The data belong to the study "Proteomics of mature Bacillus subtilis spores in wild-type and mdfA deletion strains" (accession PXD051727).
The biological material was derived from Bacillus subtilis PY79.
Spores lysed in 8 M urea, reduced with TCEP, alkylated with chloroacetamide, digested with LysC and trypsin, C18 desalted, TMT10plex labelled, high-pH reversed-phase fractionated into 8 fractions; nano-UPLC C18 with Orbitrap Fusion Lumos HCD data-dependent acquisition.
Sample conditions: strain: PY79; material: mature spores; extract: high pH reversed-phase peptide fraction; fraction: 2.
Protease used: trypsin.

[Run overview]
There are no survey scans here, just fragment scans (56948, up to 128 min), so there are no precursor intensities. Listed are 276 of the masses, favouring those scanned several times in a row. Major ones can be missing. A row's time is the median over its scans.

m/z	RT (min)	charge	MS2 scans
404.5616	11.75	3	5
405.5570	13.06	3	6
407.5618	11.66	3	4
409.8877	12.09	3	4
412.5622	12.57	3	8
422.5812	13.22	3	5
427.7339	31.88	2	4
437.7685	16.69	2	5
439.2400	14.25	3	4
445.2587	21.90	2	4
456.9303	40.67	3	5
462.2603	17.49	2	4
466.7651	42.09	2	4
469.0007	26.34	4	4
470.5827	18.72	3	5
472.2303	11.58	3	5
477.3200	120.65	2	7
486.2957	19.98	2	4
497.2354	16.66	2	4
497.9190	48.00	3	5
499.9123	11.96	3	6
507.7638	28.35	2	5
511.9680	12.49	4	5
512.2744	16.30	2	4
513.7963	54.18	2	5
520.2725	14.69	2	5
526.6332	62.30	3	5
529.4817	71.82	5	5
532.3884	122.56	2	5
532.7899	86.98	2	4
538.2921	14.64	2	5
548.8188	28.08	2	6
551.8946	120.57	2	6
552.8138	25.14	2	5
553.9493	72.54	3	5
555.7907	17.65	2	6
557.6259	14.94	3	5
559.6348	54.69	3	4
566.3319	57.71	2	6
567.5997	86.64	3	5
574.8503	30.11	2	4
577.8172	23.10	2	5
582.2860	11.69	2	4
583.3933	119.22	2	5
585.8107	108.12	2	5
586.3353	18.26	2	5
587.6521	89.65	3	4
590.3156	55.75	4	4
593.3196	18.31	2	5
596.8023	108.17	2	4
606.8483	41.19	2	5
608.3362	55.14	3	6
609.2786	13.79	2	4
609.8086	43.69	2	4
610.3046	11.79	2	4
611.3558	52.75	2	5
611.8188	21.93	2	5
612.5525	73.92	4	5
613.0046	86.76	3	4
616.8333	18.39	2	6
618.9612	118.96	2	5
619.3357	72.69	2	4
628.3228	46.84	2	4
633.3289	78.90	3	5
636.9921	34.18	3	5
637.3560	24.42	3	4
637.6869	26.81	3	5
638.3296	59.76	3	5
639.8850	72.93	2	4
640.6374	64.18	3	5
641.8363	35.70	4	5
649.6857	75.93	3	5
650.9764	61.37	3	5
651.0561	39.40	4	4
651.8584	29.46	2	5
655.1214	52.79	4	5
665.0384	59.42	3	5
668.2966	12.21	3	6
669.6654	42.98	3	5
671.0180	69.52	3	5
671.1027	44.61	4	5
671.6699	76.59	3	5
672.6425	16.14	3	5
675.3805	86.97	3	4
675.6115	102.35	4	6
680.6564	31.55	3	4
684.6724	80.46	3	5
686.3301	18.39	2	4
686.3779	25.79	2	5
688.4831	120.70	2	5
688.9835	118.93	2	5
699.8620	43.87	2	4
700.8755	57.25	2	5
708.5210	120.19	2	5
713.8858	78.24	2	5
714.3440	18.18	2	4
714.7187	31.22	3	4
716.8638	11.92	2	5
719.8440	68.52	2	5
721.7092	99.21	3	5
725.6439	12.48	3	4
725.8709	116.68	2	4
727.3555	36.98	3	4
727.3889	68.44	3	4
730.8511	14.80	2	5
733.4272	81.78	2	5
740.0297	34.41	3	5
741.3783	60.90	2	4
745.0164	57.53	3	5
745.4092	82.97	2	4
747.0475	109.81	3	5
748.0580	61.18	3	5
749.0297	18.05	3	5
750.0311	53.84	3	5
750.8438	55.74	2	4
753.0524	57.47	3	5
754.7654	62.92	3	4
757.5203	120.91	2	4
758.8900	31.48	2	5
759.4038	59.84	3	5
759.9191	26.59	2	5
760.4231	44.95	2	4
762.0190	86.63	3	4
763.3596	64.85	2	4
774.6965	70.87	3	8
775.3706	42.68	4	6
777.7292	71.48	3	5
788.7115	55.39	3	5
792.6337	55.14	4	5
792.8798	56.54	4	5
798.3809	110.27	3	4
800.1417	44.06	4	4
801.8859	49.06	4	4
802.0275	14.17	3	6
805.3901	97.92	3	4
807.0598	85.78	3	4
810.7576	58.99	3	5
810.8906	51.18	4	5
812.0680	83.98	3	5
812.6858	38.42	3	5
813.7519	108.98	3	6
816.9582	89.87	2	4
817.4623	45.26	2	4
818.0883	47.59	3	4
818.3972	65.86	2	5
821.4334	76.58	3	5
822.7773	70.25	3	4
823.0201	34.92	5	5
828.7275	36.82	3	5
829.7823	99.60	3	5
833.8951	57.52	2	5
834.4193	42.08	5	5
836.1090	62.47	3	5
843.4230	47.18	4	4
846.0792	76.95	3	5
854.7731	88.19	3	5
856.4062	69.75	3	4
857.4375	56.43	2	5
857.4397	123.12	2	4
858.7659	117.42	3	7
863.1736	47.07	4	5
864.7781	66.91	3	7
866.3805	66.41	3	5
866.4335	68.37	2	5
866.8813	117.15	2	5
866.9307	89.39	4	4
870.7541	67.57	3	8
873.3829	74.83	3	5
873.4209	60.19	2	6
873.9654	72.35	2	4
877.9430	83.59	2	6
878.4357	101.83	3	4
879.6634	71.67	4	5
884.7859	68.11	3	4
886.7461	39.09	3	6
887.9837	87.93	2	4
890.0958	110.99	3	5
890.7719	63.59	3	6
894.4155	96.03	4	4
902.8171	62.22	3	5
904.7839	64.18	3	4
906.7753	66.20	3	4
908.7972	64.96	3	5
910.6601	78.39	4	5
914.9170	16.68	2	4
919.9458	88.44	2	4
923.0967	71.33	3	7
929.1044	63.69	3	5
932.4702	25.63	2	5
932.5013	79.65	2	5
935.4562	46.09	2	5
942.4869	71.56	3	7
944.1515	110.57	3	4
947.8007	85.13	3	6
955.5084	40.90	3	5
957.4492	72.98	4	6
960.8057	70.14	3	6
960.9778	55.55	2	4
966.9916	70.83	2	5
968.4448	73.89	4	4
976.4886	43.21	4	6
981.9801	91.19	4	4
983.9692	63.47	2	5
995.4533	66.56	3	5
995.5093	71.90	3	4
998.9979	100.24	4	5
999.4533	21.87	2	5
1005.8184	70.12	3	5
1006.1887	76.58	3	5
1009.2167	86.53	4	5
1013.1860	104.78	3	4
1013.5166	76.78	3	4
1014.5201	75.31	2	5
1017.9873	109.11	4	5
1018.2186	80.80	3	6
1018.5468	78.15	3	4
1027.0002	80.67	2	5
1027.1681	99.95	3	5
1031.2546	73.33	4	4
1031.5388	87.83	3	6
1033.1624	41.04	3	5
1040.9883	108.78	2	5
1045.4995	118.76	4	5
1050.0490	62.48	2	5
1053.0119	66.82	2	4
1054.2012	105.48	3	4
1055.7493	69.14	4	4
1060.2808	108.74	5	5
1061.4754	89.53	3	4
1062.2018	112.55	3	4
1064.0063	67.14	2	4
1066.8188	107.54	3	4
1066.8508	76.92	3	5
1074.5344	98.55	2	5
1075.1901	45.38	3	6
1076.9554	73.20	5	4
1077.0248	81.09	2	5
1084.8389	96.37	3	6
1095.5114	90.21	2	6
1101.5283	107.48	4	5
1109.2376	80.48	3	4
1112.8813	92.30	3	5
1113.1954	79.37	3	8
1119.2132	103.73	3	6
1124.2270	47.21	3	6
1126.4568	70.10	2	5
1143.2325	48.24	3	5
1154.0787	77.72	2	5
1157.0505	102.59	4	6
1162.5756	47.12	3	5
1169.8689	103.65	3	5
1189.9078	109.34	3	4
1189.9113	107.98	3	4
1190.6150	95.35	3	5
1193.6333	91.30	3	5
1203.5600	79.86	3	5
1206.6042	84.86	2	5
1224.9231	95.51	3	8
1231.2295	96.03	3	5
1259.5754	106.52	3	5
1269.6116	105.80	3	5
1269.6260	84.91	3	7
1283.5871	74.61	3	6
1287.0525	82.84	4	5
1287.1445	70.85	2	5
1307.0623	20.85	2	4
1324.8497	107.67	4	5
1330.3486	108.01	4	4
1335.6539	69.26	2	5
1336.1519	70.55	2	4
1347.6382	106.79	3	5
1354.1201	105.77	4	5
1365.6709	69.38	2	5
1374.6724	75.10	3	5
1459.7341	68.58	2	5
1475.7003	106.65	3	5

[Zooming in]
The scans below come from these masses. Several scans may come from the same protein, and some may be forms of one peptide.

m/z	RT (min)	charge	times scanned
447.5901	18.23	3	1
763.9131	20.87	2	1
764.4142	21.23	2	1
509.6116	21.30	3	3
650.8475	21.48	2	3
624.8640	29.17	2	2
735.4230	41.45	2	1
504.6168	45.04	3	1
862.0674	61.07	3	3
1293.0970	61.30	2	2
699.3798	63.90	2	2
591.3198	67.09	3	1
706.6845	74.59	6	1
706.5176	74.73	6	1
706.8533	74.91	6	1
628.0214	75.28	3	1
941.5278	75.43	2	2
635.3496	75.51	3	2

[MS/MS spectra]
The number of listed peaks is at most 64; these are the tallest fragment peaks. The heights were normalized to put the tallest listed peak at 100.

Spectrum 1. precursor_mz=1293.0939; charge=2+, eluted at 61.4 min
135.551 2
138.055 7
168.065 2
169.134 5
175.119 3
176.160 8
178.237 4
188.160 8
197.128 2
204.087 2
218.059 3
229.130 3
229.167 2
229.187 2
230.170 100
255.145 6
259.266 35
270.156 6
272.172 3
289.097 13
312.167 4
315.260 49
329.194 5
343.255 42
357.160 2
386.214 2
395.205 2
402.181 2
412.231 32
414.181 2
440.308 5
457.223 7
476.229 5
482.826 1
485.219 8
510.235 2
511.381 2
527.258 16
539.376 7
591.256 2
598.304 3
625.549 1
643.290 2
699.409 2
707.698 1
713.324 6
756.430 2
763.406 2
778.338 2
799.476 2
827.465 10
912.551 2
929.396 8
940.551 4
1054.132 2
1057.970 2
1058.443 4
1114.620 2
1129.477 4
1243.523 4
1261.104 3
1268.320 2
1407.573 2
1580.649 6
Interpretation: [+229.1629]-IPVC[+57.0215]GAISSYNAESEADDM[+15.9949]GPR via the M+1 peak - highly likely; alternatively [+229.1629]-IPVC[+57.0215]GAISSYN[+0.9840]AESEADDM[+15.9949]GPR - less likely
Ions assigned (best match): [(175.119, "y1"), (230.170, "whole tag"), (255.145, "y2-17"), (272.172, "y2"), (289.097, "int C[+57.0215]GA"), (312.167, "y3-17"), (315.260, "a1"), (329.194, "y3"), (343.255, "b1"), (357.160, "int PVC[+57.0215]"), (402.181, "int C[+57.0215]GAI"), (412.231, "y4-64"), (414.181, "int PVC[+57.0215]G"), (440.308, "b2"), (476.229, "y4"), (485.219, "int PVC[+57.0215]GA"), (511.381, "a3"), (527.258, "y5-64"), (539.376, "b3"), (591.256, "y5"), (598.304, "int PVC[+57.0215]GAI"), (699.409, "b4"), (713.324, "y7-64"), (756.430, "b5"), (799.476, "a6"), (827.465, "b6"), (912.551, "a7"), (929.396, "y9-64"), (940.551, "b7"), (1058.443, "y10-64"), (1114.620, "b9"), (1129.477, "y11-64"), (1243.523, "y12-64"), (1580.649, "y15-64")]

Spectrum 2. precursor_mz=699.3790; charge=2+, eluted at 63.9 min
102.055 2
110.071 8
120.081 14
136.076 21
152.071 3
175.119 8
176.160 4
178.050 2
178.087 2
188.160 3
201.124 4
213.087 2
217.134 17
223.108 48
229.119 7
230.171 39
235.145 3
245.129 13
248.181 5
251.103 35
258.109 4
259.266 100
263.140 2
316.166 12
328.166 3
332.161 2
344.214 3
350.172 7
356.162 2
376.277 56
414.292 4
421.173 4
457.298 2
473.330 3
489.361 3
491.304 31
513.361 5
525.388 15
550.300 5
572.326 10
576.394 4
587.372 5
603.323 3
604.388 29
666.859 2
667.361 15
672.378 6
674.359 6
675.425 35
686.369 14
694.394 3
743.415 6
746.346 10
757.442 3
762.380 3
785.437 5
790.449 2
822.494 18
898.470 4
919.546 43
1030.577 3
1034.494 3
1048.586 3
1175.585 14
Interpretation: SYVEPFALDK[+229.1629] - almost certain
Ions assigned: [(102.055, "immonium E"), (120.081, "immonium F"), (136.076, "immonium Y"), (201.124, "int VE-28"), (217.134, "int PF-28"), (223.108, "a2"), (229.119, "int VE"), (230.171, "whole tag"), (235.145, "int YV-28"), (245.129, "int PF"), (251.103, "b2"), (263.140, "int YV"), (316.166, "int PFA"), (332.161, "b3-18"), (350.172, "b3"), (376.277, "y1"), (491.304, "y2"), (604.388, "y3"), (675.425, "y4"), (822.494, "y5"), (919.546, "y6"), (1030.577, "y7-18"), (1048.586, "y7")]

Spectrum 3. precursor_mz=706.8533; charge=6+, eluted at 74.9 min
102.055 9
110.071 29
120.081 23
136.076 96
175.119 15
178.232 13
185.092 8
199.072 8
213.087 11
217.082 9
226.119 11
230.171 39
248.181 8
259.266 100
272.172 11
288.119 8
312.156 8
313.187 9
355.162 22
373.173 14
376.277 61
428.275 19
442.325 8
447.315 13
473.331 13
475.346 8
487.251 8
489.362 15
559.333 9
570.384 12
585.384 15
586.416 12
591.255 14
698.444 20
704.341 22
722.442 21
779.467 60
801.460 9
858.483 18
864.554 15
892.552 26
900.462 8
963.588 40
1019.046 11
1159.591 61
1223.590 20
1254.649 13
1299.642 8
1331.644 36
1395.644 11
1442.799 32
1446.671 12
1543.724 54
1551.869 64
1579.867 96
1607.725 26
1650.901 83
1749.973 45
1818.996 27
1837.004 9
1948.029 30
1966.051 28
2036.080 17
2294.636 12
Interpretation: [+229.1629]-LIEHGIAIGHGDHAVSEALYLSDPDGN[+0.9840]GIEM[+15.9949]YADRPR via the M+1 peak - highly likely
Ions assigned: [(102.055, "immonium E"), (110.071, "immonium H"), (136.076, "immonium Y"), (175.119, "y1"), (185.092, "int DP-28"), (199.072, "int SE-18"), (213.087, "int DP"), (217.082, "int SE"), (230.171, "whole tag"), (272.172, "y2"), (288.119, "int SEA"), (428.275, "y3"), (585.384, "b3"), (722.442, "b4"), (779.467, "b5"), (864.554, "a6"), (892.552, "b6"), (963.588, "b7"), (1019.046, "b18^2"), (1159.591, "y10-64"), (1223.590, "y10"), (1331.644, "y12-64"), (1395.644, "y12"), (1442.799, "b12"), (1446.671, "y13-64"), (1543.724, "y14-64"), (1551.869, "a13"), (1579.867, "b13"), (1607.725, "y14"), (1650.901, "b14"), (1749.973, "b15"), (1818.996, "b16-18"), (1837.004, "b16"), (1948.029, "b17-18"), (1966.051, "b17")]

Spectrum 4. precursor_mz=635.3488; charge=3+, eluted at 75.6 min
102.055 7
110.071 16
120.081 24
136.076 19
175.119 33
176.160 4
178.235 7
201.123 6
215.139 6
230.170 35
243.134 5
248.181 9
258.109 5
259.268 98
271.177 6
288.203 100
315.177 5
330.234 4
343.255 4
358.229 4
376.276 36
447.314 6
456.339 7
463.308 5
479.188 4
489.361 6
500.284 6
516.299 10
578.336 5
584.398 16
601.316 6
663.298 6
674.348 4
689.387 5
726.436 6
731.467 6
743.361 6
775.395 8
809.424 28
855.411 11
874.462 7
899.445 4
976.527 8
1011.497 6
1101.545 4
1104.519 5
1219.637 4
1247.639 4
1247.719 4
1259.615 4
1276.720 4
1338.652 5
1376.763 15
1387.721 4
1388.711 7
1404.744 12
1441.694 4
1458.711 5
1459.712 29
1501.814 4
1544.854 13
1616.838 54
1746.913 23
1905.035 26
Interpretation: [+229.1629]-QGTPLVEIVSEPDIR + a sodium ion in place of a proton (+21.982 Da) (site open) - highly likely
Ions assigned: [(102.055, "immonium E"), (175.119, "y1"), (230.170, "whole tag"), (271.177, "y2-17"), (288.203, "y2"), (330.234, "a1"), (358.229, "b1"), (500.284, "y4"), (516.299, "b3"), (726.436, "b5"), (976.527, "b7"), (1387.721, "b11-17"), (1501.814, "b12"), (1616.838, "b13")]

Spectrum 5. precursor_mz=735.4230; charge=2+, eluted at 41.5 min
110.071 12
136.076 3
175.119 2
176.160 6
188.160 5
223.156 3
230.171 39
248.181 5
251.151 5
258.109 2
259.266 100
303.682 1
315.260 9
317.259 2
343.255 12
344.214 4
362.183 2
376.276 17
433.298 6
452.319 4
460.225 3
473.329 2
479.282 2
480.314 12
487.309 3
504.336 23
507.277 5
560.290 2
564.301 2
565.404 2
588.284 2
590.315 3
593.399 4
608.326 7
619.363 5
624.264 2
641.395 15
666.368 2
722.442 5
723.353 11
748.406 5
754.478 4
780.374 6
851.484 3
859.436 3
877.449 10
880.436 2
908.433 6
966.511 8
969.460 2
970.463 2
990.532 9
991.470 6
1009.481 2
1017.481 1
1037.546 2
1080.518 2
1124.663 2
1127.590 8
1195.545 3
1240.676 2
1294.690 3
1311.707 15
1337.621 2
Interpretation: [+229.1629]-LHLEEDAGK[+229.1629] - almost certain
Ions assigned: [(110.071, "immonium H"), (230.171, "whole tag"), (315.260, "a1"), (343.255, "b1"), (376.276, "y1"), (433.298, "y2"), (452.319, "a2"), (480.314, "b2"), (487.309, "y3-17"), (504.336, "y3"), (564.301, "y8^2"), (565.404, "a3"), (593.399, "b3"), (619.363, "y4"), (722.442, "b4"), (748.406, "y5"), (851.484, "b5"), (859.436, "y6-18"), (877.449, "y6"), (966.511, "b6"), (990.532, "y7"), (1037.546, "b7"), (1127.590, "y8")]

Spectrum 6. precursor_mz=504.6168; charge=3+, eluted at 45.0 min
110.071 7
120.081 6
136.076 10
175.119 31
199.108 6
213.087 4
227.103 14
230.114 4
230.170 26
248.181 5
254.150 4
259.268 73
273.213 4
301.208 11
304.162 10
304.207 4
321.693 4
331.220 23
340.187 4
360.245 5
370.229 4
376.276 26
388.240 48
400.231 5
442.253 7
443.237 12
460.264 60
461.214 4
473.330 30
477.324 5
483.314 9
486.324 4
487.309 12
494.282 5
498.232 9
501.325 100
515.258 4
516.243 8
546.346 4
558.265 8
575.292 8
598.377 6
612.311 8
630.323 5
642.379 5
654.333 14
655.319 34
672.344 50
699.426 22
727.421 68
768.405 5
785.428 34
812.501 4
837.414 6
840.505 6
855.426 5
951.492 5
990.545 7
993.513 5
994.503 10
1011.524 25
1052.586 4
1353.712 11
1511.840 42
Interpretation: [+229.1629]-ASIPELPDERR - almost certain
Ions assigned: [(175.119, "y1"), (199.108, "int PE-28"), (213.087, "int PD"), (227.103, "int PE"), (230.170, "whole tag"), (273.213, "a1"), (301.208, "b1"), (331.220, "y2"), (340.187, "int IPE"), (360.245, "a2"), (370.229, "b2-18"), (388.240, "b2"), (442.253, "y3-18"), (443.237, "y3-17"), (460.264, "y3"), (473.330, "a3"), (483.314, "b3-18"), (498.232, "int PDER"), (501.325, "b3"), (558.265, "y4-17"), (575.292, "y4"), (598.377, "b4"), (654.333, "y5-18"), (655.319, "y5-17"), (672.344, "y5"), (699.426, "a5"), (727.421, "b5"), (768.405, "y6-17"), (785.428, "y6"), (840.505, "b6"), (993.513, "y8-18"), (994.503, "y8-17"), (1011.524, "y8"), (1052.586, "b8"), (1511.840, "prec")]

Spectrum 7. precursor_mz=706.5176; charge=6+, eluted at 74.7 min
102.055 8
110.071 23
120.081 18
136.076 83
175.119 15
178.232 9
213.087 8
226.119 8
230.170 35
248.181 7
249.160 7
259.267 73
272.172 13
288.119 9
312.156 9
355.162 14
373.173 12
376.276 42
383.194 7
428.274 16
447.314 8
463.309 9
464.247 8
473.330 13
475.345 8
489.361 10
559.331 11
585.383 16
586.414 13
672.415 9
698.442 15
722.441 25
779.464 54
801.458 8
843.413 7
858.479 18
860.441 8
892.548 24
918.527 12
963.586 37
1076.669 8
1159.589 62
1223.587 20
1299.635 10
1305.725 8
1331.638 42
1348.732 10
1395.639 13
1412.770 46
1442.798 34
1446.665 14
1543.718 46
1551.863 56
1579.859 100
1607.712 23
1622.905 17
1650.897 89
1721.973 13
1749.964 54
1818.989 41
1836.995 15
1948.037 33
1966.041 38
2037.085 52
Interpretation: [+229.1629]-LIEHGIAIGHGDHAVSEALYLSDPDGNGIEM[+15.9949]YADRPR - highly likely
Ions assigned: [(102.055, "immonium E"), (110.071, "immonium H"), (136.076, "immonium Y"), (175.119, "y1"), (213.087, "int DP"), (230.170, "whole tag"), (272.172, "y2"), (288.119, "int SEA"), (428.274, "y3"), (585.383, "b3"), (722.441, "b4"), (779.464, "b5"), (860.441, "y7-64"), (892.548, "b6"), (963.586, "b7"), (1076.669, "b8"), (1159.589, "y10-64"), (1223.587, "y10"), (1442.798, "b12"), (1551.863, "a13"), (1579.859, "b13"), (1622.905, "a14"), (1650.897, "b14"), (1721.973, "a15"), (1749.964, "b15"), (1818.989, "b16-18"), (1836.995, "b16"), (1948.037, "b17-18"), (1966.041, "b17"), (2037.085, "b18")]

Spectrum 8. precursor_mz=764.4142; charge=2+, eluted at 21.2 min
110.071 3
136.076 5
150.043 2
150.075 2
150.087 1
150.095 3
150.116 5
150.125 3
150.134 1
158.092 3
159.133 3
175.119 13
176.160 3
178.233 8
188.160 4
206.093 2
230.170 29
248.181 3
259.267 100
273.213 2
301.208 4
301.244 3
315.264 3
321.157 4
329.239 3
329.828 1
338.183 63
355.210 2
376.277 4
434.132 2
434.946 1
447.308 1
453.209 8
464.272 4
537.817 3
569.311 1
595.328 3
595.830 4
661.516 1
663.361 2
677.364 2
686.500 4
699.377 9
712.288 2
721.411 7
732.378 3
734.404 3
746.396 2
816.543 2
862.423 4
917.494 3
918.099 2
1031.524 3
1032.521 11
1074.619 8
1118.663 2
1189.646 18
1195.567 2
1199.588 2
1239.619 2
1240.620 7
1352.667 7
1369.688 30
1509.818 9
Interpretation: [+229.1629]-VK[+229.1629]EGSDDYR via the M+1 peak - almost certain
Ions assigned: [(136.076, "immonium Y"), (158.092, "y1-17"), (175.119, "y1"), (230.170, "whole tag"), (301.244, "a1"), (321.157, "y2-17"), (329.239, "b1"), (338.183, "y2"), (453.209, "y3"), (537.817, "b6^2"), (595.328, "b7^2"), (595.830, "b7^2 13C"), (686.500, "b2"), (712.288, "y6"), (1074.619, "b6"), (1189.646, "b7")]

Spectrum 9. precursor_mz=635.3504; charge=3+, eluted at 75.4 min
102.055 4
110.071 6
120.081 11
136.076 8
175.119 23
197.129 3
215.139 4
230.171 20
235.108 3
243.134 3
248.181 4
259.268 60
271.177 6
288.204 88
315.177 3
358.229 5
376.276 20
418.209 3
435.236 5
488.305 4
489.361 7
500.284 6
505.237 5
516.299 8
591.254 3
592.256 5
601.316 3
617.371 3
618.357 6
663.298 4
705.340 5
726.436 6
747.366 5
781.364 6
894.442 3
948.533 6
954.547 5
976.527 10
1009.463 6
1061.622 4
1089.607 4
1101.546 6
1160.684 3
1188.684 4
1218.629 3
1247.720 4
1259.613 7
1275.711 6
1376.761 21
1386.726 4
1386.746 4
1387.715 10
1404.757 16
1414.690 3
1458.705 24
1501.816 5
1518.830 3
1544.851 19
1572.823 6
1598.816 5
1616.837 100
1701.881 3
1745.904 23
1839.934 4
The same precursor as scan 4 and at about the same time. Recurring here: that scan's b3, b5, b7, b12, b13, y1, y2 and y4.
Interpretation: [+229.1629]-QGTPLVEIVSEPDIR + a sodium ion in place of a proton (+21.982 Da) (site open) - highly likely
Ions assigned: [(102.055, "immonium E"), (175.119, "y1"), (230.171, "whole tag"), (271.177, "y2-17"), (288.204, "y2"), (358.229, "b1"), (488.305, "a3"), (500.284, "y4"), (516.299, "b3"), (726.436, "b5"), (948.533, "a7"), (976.527, "b7"), (1061.622, "a8"), (1089.607, "b8"), (1160.684, "a9"), (1188.684, "b9"), (1247.720, "a10"), (1275.711, "b10"), (1376.761, "a11"), (1386.746, "b11-18"), (1404.757, "b11"), (1501.816, "b12"), (1598.816, "b13-18"), (1616.837, "b13")]

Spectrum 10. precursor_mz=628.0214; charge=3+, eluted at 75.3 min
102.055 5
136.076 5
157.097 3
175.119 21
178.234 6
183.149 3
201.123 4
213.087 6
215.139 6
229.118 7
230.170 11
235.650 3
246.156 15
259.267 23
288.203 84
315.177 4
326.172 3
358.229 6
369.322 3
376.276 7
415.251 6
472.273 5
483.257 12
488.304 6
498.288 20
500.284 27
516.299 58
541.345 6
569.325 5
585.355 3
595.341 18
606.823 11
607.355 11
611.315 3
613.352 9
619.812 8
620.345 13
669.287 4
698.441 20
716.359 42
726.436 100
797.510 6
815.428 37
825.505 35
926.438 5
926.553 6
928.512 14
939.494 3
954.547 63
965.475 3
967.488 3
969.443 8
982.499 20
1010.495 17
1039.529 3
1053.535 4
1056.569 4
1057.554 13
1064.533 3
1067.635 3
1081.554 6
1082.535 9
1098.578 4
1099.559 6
Relative to scan 4, the neutral mass is about 21.98 Da lighter. Recurring here: that scan's b1, b3, b5, y1, y2 and y4. Moved by the same mass: scan 4's b7 to 954.547.
Interpretation: [+229.1629]-QGTPLVEIVSEPDIR - almost certain
Ions assigned: [(102.055, "immonium E"), (175.119, "y1"), (201.123, "int VE-28"), (213.087, "int PD"), (229.118, "int VE"), (230.170, "whole tag"), (288.203, "y2"), (326.172, "int PDI"), (358.229, "b1"), (415.251, "b2"), (483.257, "y4-17"), (488.304, "a3"), (498.288, "b3-18"), (500.284, "y4"), (516.299, "b3"), (585.355, "a4"), (595.341, "b4-18"), (611.315, "y5-18"), (613.352, "b4"), (698.441, "a5"), (716.359, "y6"), (726.436, "b5"), (797.510, "a6"), (815.428, "y7"), (825.505, "b6"), (926.553, "a7"), (928.512, "y8"), (954.547, "b7"), (1057.554, "y9"), (1067.635, "b8")]

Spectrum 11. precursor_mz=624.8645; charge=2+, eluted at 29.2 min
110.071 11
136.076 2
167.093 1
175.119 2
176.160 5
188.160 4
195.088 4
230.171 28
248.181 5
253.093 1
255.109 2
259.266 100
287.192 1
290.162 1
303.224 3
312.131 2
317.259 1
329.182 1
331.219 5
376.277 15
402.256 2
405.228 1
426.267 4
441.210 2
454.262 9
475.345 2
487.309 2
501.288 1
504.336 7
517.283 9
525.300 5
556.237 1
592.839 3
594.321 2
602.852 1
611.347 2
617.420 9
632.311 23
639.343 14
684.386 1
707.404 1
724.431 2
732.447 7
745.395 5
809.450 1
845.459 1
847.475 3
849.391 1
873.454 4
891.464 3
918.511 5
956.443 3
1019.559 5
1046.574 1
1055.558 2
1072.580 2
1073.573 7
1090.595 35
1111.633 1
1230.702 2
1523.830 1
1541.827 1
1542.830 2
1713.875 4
Interpretation: [+229.1629]-TADDIQK[+229.1629] - almost certain
Ions assigned: [(230.171, "whole tag"), (303.224, "a1"), (331.219, "b1"), (376.277, "y1"), (402.256, "b2"), (487.309, "y2-17"), (504.336, "y2"), (517.283, "b3"), (617.420, "y3"), (632.311, "b4"), (732.447, "y4"), (745.395, "b5"), (845.459, "a6"), (847.475, "y5"), (873.454, "b6"), (918.511, "y6")]

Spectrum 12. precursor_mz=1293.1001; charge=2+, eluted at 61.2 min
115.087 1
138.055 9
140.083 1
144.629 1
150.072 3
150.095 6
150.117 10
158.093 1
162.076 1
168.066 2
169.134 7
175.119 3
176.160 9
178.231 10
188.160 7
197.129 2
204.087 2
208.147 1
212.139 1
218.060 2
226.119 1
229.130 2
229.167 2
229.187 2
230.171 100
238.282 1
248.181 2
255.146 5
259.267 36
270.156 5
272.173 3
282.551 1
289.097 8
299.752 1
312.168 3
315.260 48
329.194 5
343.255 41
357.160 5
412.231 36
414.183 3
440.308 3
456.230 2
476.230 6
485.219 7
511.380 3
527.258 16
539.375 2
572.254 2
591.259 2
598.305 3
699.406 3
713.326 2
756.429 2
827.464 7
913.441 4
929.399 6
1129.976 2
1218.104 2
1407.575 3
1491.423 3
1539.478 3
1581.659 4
Interpretation: [+229.1629]-IPVC[+57.0215]GAISSYNAESEADDM[+15.9949]GPR via the M+1 peak - almost certain
Ions assigned: [(158.093, "y1-17"), (175.119, "y1"), (230.171, "whole tag"), (255.146, "y2-17"), (272.173, "y2"), (289.097, "int C[+57.0215]GA"), (312.168, "y3-17"), (315.260, "a1"), (329.194, "y3"), (343.255, "b1"), (357.160, "int PVC[+57.0215]"), (412.231, "y4-64"), (414.183, "int PVC[+57.0215]G"), (440.308, "b2"), (476.230, "y4"), (485.219, "int PVC[+57.0215]GA"), (511.380, "a3"), (527.258, "y5-64"), (539.375, "b3"), (591.259, "y5"), (598.305, "int PVC[+57.0215]GAI"), (699.406, "b4"), (713.326, "y7-64"), (756.429, "b5"), (827.464, "b6"), (929.399, "y9-64")]

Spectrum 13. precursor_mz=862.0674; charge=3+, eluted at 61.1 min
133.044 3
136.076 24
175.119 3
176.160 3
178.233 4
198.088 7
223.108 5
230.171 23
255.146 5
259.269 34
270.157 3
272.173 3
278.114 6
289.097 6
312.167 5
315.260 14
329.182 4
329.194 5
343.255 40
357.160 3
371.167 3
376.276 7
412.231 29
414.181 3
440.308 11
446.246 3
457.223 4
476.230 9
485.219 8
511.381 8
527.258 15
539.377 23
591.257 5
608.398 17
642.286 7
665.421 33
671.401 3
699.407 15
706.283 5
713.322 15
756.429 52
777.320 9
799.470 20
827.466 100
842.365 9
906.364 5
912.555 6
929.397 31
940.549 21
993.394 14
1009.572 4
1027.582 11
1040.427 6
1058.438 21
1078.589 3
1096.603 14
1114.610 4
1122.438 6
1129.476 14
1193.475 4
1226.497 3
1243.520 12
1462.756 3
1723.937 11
Interpretation: [+229.1629]-IPVC[+57.0215]GAISSYNAESEADDM[+15.9949]GPR - almost certain
Ions assigned: [(133.044, "immonium C(cam)"), (136.076, "immonium Y"), (175.119, "y1"), (230.171, "whole tag"), (255.146, "y2-17"), (272.173, "y2"), (278.114, "int YN"), (289.097, "int C[+57.0215]GA"), (312.167, "y3-17"), (315.260, "a1"), (329.182, "int GAIS"), (329.194, "y3"), (343.255, "b1"), (357.160, "int PVC[+57.0215]"), (412.231, "y4-64"), (414.181, "int PVC[+57.0215]G"), (440.308, "b2"), (476.230, "y4"), (485.219, "int PVC[+57.0215]GA"), (511.381, "a3"), (527.258, "y5-64"), (539.377, "b3"), (591.257, "y5"), (642.286, "y6-64"), (699.407, "b4"), (706.283, "y6"), (713.322, "y7-64"), (756.429, "b5"), (777.320, "y7"), (799.470, "a6"), (827.466, "b6"), (842.365, "y8-64"), (906.364, "y8"), (912.555, "a7"), (929.397, "y9-64"), (940.549, "b7"), (993.394, "y9"), (1009.572, "b8-18"), (1027.582, "b8"), (1058.438, "y10-64"), (1096.603, "b9-18"), (1114.610, "b9"), (1122.438, "y10"), (1129.476, "y11-64"), (1193.475, "y11"), (1243.520, "y12-64"), (1462.756, "b12")]

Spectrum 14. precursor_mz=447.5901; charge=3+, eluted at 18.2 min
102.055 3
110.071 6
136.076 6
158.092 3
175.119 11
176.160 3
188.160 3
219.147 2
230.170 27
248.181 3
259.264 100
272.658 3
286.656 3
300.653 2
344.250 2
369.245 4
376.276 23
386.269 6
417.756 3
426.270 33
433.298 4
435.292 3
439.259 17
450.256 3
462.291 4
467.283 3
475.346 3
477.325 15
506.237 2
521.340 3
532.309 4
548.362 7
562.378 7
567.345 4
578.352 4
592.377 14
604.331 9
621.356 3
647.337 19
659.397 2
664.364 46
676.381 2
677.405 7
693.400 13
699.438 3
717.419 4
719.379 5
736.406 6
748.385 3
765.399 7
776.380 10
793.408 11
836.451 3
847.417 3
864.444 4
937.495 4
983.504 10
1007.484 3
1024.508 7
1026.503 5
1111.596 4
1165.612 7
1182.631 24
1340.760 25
Interpretation: [+229.1629]-RYDEATK[+229.1629] - almost certain
Ions assigned: [(102.055, "immonium E"), (136.076, "immonium Y"), (230.170, "whole tag"), (376.276, "y1"), (386.269, "b1"), (477.325, "y2"), (521.340, "a2"), (532.309, "b2-17"), (548.362, "y3"), (647.337, "b3-17"), (659.397, "y4-18"), (664.364, "b3"), (677.405, "y4"), (776.380, "b4-17"), (793.408, "b4"), (836.451, "a5"), (847.417, "b5-17"), (864.444, "b5"), (1340.760, "prec")]

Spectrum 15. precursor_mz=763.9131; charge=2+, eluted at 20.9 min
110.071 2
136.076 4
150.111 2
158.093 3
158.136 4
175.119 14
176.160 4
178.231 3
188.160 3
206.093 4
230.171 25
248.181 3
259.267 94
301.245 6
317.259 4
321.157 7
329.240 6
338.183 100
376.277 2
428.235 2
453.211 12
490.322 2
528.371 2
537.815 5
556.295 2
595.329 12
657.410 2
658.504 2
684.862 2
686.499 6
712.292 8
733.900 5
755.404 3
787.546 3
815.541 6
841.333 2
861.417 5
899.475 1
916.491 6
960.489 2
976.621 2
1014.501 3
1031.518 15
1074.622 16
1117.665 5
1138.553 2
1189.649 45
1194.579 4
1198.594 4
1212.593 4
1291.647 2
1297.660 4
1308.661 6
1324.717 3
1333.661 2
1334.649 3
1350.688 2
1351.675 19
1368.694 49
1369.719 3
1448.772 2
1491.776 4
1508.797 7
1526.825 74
Interpretation: [+229.1629]-VK[+229.1629]EGSDDYR - almost certain
Ions assigned: [(136.076, "immonium Y"), (158.093, "y1-17"), (175.119, "y1"), (230.171, "whole tag"), (301.245, "a1"), (321.157, "y2-17"), (329.240, "b1"), (338.183, "y2"), (453.211, "y3"), (537.815, "b6^2"), (595.329, "b7^2"), (658.504, "a2"), (686.499, "b2"), (712.292, "y6"), (755.404, "prec-17^2"), (787.546, "a3"), (815.541, "b3"), (841.333, "y7"), (1074.622, "b6"), (1189.649, "b7"), (1198.594, "y8"), (1526.825, "prec")]

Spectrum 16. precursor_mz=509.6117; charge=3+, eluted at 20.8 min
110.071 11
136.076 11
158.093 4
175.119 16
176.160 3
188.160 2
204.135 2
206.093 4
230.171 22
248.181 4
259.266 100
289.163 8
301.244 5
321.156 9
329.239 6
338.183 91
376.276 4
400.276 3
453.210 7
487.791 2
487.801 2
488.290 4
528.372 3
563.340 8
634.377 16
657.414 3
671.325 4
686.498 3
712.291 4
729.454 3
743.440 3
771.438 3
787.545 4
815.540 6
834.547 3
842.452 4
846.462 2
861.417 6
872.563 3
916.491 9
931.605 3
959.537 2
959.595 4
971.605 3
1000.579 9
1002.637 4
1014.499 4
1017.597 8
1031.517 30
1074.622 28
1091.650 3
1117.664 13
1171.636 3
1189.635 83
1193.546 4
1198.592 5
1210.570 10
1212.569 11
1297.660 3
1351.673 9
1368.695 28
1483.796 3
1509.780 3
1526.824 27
Same neutral mass as scan 15, at another charge and at about the same time. The peaks in common include scan 15's b2, b3, b6, y1, y2, y3, y6 and y8.
Interpretation: [+229.1629]-VK[+229.1629]EGSDDYR - almost certain
Ions assigned: [(136.076, "immonium Y"), (158.093, "y1-17"), (175.119, "y1"), (230.171, "whole tag"), (301.244, "a1"), (321.156, "y2-17"), (329.239, "b1"), (338.183, "y2"), (453.210, "y3"), (686.498, "b2"), (712.291, "y6"), (787.545, "a3"), (815.540, "b3"), (872.563, "b4"), (931.605, "a5"), (959.595, "b5"), (1074.622, "b6"), (1171.636, "b7-18"), (1198.592, "y8"), (1526.824, "prec")]

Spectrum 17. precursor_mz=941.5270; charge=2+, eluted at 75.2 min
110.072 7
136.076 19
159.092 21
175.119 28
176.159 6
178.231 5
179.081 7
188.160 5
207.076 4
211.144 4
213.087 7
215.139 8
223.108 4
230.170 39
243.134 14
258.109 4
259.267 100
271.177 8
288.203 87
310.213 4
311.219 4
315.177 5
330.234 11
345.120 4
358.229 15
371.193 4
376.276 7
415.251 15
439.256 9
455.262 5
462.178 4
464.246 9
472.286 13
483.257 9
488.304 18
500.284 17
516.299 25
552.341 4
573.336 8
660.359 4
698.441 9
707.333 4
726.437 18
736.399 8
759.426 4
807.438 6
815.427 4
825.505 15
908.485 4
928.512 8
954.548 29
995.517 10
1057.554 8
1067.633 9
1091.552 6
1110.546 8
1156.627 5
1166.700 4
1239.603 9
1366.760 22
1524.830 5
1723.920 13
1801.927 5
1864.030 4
Same neutral mass as scan 10, in a different charge state and at about the same time. The peaks in common include scan 10's b7, b8, y1, y2, y4, y7, y8 and y9.
Interpretation: [+229.1629]-QGTPLVEIVSEPDIR - almost certain
Ions assigned: [(175.119, "y1"), (211.144, "int PL"), (213.087, "int PD"), (215.139, "int EI-28"), (230.170, "whole tag"), (243.134, "int EI"), (271.177, "y2-17"), (288.203, "y2"), (310.213, "int PLV"), (330.234, "a1"), (358.229, "b1"), (415.251, "b2"), (439.256, "int PLVE"), (483.257, "y4-17"), (488.304, "a3"), (500.284, "y4"), (516.299, "b3"), (552.341, "int PLVEI"), (698.441, "a5"), (726.437, "b5"), (815.427, "y7"), (825.505, "b6"), (928.512, "y8"), (954.548, "b7"), (1057.554, "y9"), (1067.633, "b8"), (1156.627, "y10"), (1166.700, "b9"), (1366.760, "y12"), (1524.830, "y14")]

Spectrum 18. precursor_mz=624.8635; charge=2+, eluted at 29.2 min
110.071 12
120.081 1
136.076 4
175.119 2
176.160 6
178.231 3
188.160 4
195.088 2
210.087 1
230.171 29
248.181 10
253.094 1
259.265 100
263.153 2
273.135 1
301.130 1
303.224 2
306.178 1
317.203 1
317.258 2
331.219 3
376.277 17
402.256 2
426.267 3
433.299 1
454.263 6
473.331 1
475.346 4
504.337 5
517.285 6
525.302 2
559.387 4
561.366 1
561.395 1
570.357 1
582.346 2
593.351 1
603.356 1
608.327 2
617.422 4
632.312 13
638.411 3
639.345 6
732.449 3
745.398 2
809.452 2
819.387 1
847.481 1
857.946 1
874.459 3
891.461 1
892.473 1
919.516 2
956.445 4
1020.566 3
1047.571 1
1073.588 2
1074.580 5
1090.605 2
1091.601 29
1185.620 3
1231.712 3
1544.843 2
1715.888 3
Same precursor as scan 11 and at about the same time. The peaks in common include scan 11's b3, b4, b5, y1, y2, y3, y4 and y5.
Interpretation: [+229.1629]-TADDIQK[+229.1629] - almost certain
Ions assigned: [(230.171, "whole tag"), (303.224, "a1"), (331.219, "b1"), (376.277, "y1"), (402.256, "b2"), (504.337, "y2"), (517.285, "b3"), (617.422, "y3"), (632.312, "b4"), (732.449, "y4"), (745.398, "b5"), (847.481, "y5")]

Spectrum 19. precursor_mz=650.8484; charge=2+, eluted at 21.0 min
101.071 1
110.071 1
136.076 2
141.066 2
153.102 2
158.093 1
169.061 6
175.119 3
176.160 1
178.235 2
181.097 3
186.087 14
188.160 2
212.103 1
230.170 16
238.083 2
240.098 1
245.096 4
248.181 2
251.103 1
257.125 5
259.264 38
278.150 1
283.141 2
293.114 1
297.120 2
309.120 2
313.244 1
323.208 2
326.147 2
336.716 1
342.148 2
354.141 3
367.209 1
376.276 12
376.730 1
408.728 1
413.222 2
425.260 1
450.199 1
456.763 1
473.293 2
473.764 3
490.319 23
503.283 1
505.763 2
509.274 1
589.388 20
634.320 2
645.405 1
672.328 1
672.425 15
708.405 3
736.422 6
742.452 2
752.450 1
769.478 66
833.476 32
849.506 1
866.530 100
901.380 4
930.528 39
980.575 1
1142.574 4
Interpretation: GQANPPM[+15.9949]VNK[+229.1629] - almost certain
Ions assigned: [(101.071, "immonium Q"), (158.093, "a2"), (169.061, "b2-17"), (186.087, "b2"), (230.170, "whole tag"), (240.098, "b3-17"), (257.125, "b3"), (283.141, "int ANP"), (342.148, "int PPM[+15.9949]"), (354.141, "b4-17"), (376.276, "y1"), (408.728, "y5-17^2"), (473.293, "y2-17"), (490.319, "y2"), (589.388, "y3"), (672.425, "y4-64"), (736.422, "y4"), (769.478, "y5-64"), (833.476, "y5"), (866.530, "y6-64"), (930.528, "y6"), (980.575, "y7-64")]

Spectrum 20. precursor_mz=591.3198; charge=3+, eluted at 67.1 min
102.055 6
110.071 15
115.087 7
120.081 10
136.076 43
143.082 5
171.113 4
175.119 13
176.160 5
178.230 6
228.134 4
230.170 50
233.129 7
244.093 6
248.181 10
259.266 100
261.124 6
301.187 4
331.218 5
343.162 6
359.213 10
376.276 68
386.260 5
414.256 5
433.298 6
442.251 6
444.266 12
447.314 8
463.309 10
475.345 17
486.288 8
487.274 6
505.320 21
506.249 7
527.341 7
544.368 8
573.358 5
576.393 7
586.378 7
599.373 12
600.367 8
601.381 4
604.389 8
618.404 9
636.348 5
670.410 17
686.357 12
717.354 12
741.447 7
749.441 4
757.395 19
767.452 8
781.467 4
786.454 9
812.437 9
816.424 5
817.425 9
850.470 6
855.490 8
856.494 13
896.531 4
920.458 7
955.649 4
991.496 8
Interpretation: [+229.1629]-TPEEAYAYLEK[+229.1629] - almost certain
Ions assigned: [(102.055, "immonium E"), (136.076, "immonium Y"), (230.170, "whole tag"), (331.218, "b1"), (376.276, "y1"), (505.320, "y2"), (601.381, "y3-17"), (618.404, "y3"), (686.357, "b4"), (757.395, "b5"), (781.467, "y4"), (920.458, "b6"), (991.496, "b7")]
Probable second peptide in the scan: [+229.1629]-QAGIAANVVAEINDR, charge 3, m/z 590.66; its peaks: y1 175.119, b3 486.288, b4 599.373, b5 670.410, y6 717.354, b6 741.447, y7 816.424, b7 855.490

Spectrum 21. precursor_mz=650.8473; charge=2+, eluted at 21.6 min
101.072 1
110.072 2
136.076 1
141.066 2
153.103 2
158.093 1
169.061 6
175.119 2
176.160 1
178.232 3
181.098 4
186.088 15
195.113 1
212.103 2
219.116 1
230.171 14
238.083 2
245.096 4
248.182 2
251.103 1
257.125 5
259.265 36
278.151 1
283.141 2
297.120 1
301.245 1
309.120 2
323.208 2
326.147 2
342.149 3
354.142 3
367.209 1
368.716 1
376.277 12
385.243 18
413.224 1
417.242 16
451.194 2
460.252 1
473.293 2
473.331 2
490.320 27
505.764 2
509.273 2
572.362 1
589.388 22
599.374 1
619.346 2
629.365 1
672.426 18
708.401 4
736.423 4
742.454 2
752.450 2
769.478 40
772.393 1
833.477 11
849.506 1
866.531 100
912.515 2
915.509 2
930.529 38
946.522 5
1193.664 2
The same precursor as scan 19. Shared peaks include that scan's b2, b3, y1, y2, y3, y4, y5 and y6.
Interpretation: GQANPPM[+15.9949]VNK[+229.1629] - almost certain
Ions assigned: [(101.072, "immonium Q"), (158.093, "a2"), (169.061, "b2-17"), (186.088, "b2"), (230.171, "whole tag"), (257.125, "b3"), (283.141, "int ANP"), (342.149, "int PPM[+15.9949]"), (354.142, "b4-17"), (376.277, "y1"), (385.243, "y5-64^2"), (417.242, "y5^2"), (451.194, "b5-17"), (473.293, "y2-17"), (490.320, "y2"), (572.362, "y3-17"), (589.388, "y3"), (672.426, "y4-64"), (736.423, "y4"), (769.478, "y5-64"), (833.477, "y5"), (866.531, "y6-64"), (930.529, "y6")]

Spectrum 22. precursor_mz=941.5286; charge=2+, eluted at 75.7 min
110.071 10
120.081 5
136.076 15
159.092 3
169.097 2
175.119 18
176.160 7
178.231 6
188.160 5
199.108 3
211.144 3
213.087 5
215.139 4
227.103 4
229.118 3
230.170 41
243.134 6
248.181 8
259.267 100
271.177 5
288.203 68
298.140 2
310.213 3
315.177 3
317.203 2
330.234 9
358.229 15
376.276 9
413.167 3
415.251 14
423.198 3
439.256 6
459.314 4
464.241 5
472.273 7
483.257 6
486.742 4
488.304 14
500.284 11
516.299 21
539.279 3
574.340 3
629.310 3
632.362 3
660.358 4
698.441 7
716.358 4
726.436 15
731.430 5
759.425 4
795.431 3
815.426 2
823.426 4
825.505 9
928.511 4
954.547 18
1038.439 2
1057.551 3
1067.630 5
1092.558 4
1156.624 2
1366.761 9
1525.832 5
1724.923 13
The same neutral mass as scan 10, in a different charge state and at about the same time. Recurring here: scan 10's b8, y1, y2, y4, y6, y7, y8 and y9.
Interpretation: [+229.1629]-QGTPLVEIVSEPDIR - almost certain
Ions assigned: [(175.119, "y1"), (199.108, "int TP"), (211.144, "int PL"), (213.087, "int PD"), (215.139, "int EI-28"), (227.103, "int EP"), (229.118, "int VE"), (230.170, "whole tag"), (243.134, "int EI"), (271.177, "y2-17"), (288.203, "y2"), (310.213, "int PLV"), (330.234, "a1"), (358.229, "b1"), (415.251, "b2"), (439.256, "int PLVE"), (483.257, "y4-17"), (488.304, "a3"), (500.284, "y4"), (516.299, "b3"), (698.441, "a5"), (716.358, "y6"), (726.436, "b5"), (815.426, "y7"), (825.505, "b6"), (928.511, "y8"), (954.547, "b7"), (1057.551, "y9"), (1067.630, "b8"), (1156.624, "y10"), (1366.761, "y12")]

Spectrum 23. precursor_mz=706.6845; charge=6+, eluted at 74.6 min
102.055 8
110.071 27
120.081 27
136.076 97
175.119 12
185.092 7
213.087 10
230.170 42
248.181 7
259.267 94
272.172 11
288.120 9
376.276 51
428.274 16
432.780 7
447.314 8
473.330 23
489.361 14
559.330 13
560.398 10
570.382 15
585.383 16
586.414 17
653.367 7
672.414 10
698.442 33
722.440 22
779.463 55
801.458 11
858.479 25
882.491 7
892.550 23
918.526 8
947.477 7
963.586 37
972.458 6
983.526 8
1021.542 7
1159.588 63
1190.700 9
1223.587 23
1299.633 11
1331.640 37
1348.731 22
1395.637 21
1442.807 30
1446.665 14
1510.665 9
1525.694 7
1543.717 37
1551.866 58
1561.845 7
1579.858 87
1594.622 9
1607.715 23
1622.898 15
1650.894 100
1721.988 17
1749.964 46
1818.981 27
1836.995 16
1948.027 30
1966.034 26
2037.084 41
Compared with scan 7, this peptide measures about 1.00 Da heavier. Shared peaks include scan 7's b15, b16, b17, b18, y1, y2, y3 and y10.
Interpretation: [+229.1629]-LIEHGIAIGHGDHAVSEALYLSDPDGN[+0.9840]GIEM[+15.9949]YADRPR - highly likely
Ions assigned: [(102.055, "immonium E"), (110.071, "immonium H"), (136.076, "immonium Y"), (175.119, "y1"), (185.092, "int DP-28"), (213.087, "int DP"), (230.170, "whole tag"), (272.172, "y2"), (288.120, "int SEA"), (428.274, "y3"), (585.383, "b3"), (722.440, "b4"), (779.463, "b5"), (892.550, "b6"), (963.586, "b7"), (983.526, "b17^2"), (1159.588, "y10-64"), (1223.587, "y10"), (1331.640, "y12-64"), (1395.637, "y12"), (1442.807, "b12"), (1446.665, "y13-64"), (1510.665, "y13"), (1543.717, "y14-64"), (1551.866, "a13"), (1561.845, "b13-18"), (1579.858, "b13"), (1607.715, "y14"), (1622.898, "a14"), (1650.894, "b14"), (1749.964, "b15"), (1818.981, "b16-18"), (1836.995, "b16"), (1948.027, "b17-18"), (1966.034, "b17"), (2037.084, "b18")]

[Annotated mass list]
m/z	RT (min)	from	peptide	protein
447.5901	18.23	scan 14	[+229.1629]-RYDEATK[+229.1629]	gatB
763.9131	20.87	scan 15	[+229.1629]-VK[+229.1629]EGSDDYR	gatB
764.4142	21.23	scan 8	[+229.1629]-VK[+229.1629]EGSDDYR via the M+1 peak	gatB
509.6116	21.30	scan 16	[+229.1629]-VK[+229.1629]EGSDDYR	gatB
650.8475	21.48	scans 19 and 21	GQANPPM[+15.9949]VNK[+229.1629]	gatB
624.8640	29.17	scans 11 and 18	[+229.1629]-TADDIQK[+229.1629]	yfmJ
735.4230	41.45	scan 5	[+229.1629]-LHLEEDAGK[+229.1629]	gatB
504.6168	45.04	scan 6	[+229.1629]-ASIPELPDERR	gatB
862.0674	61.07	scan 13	[+229.1629]-IPVC[+57.0215]GAISSYNAESEADDM[+15.9949]GPR	yfmJ
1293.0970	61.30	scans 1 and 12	[+229.1629]-IPVC[+57.0215]GAISSYNAESEADDM[+15.9949]GPR via the M+1 peak	yfmJ
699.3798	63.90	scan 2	SYVEPFALDK[+229.1629]	yfmJ
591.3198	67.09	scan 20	[+229.1629]-TPEEAYAYLEK[+229.1629]	gatB
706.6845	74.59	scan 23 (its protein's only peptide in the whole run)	[+229.1629]-LIEHGIAIGHGDHAVSEALYLSDPDGN[+0.9840]GIEM[+15.9949]YADRPR	catE (rests on one peptide)
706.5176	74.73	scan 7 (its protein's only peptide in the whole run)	[+229.1629]-LIEHGIAIGHGDHAVSEALYLSDPDGNGIEM[+15.9949]YADRPR	catE (rests on one peptide)
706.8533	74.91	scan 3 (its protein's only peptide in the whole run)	[+229.1629]-LIEHGIAIGHGDHAVSEALYLSDPDGN[+0.9840]GIEM[+15.9949]YADRPR via the M+1 peak	catE (rests on one peptide)
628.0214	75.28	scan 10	[+229.1629]-QGTPLVEIVSEPDIR	gatB
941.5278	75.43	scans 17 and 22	[+229.1629]-QGTPLVEIVSEPDIR	gatB
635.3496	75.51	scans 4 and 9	[+229.1629]-QGTPLVEIVSEPDIR + a sodium ion in place of a proton (+21.982 Da) (site open)	gatB

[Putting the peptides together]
- Scans 1, 2, 11, 12, 13 and 18: 3 peptides of Putative NADP-dependent oxidoreductase YfmJ (yfmJ, O34812). These scans cover residues 60-69, 200-206 and 241-262 of its 339 residues.
- Scans 4, 5, 6, 8, 9, 10, 14, 15, 16, 17, 19, 20, 21 and 22: 7 peptides of Aspartyl/glutamyl-tRNA(Asn/Gln) amidotransferase subunit B (gatB, O30509). These scans cover residues 121-129, 145-170, 248-254, 261-269, 291-301 and 458-467 of its 476 residues.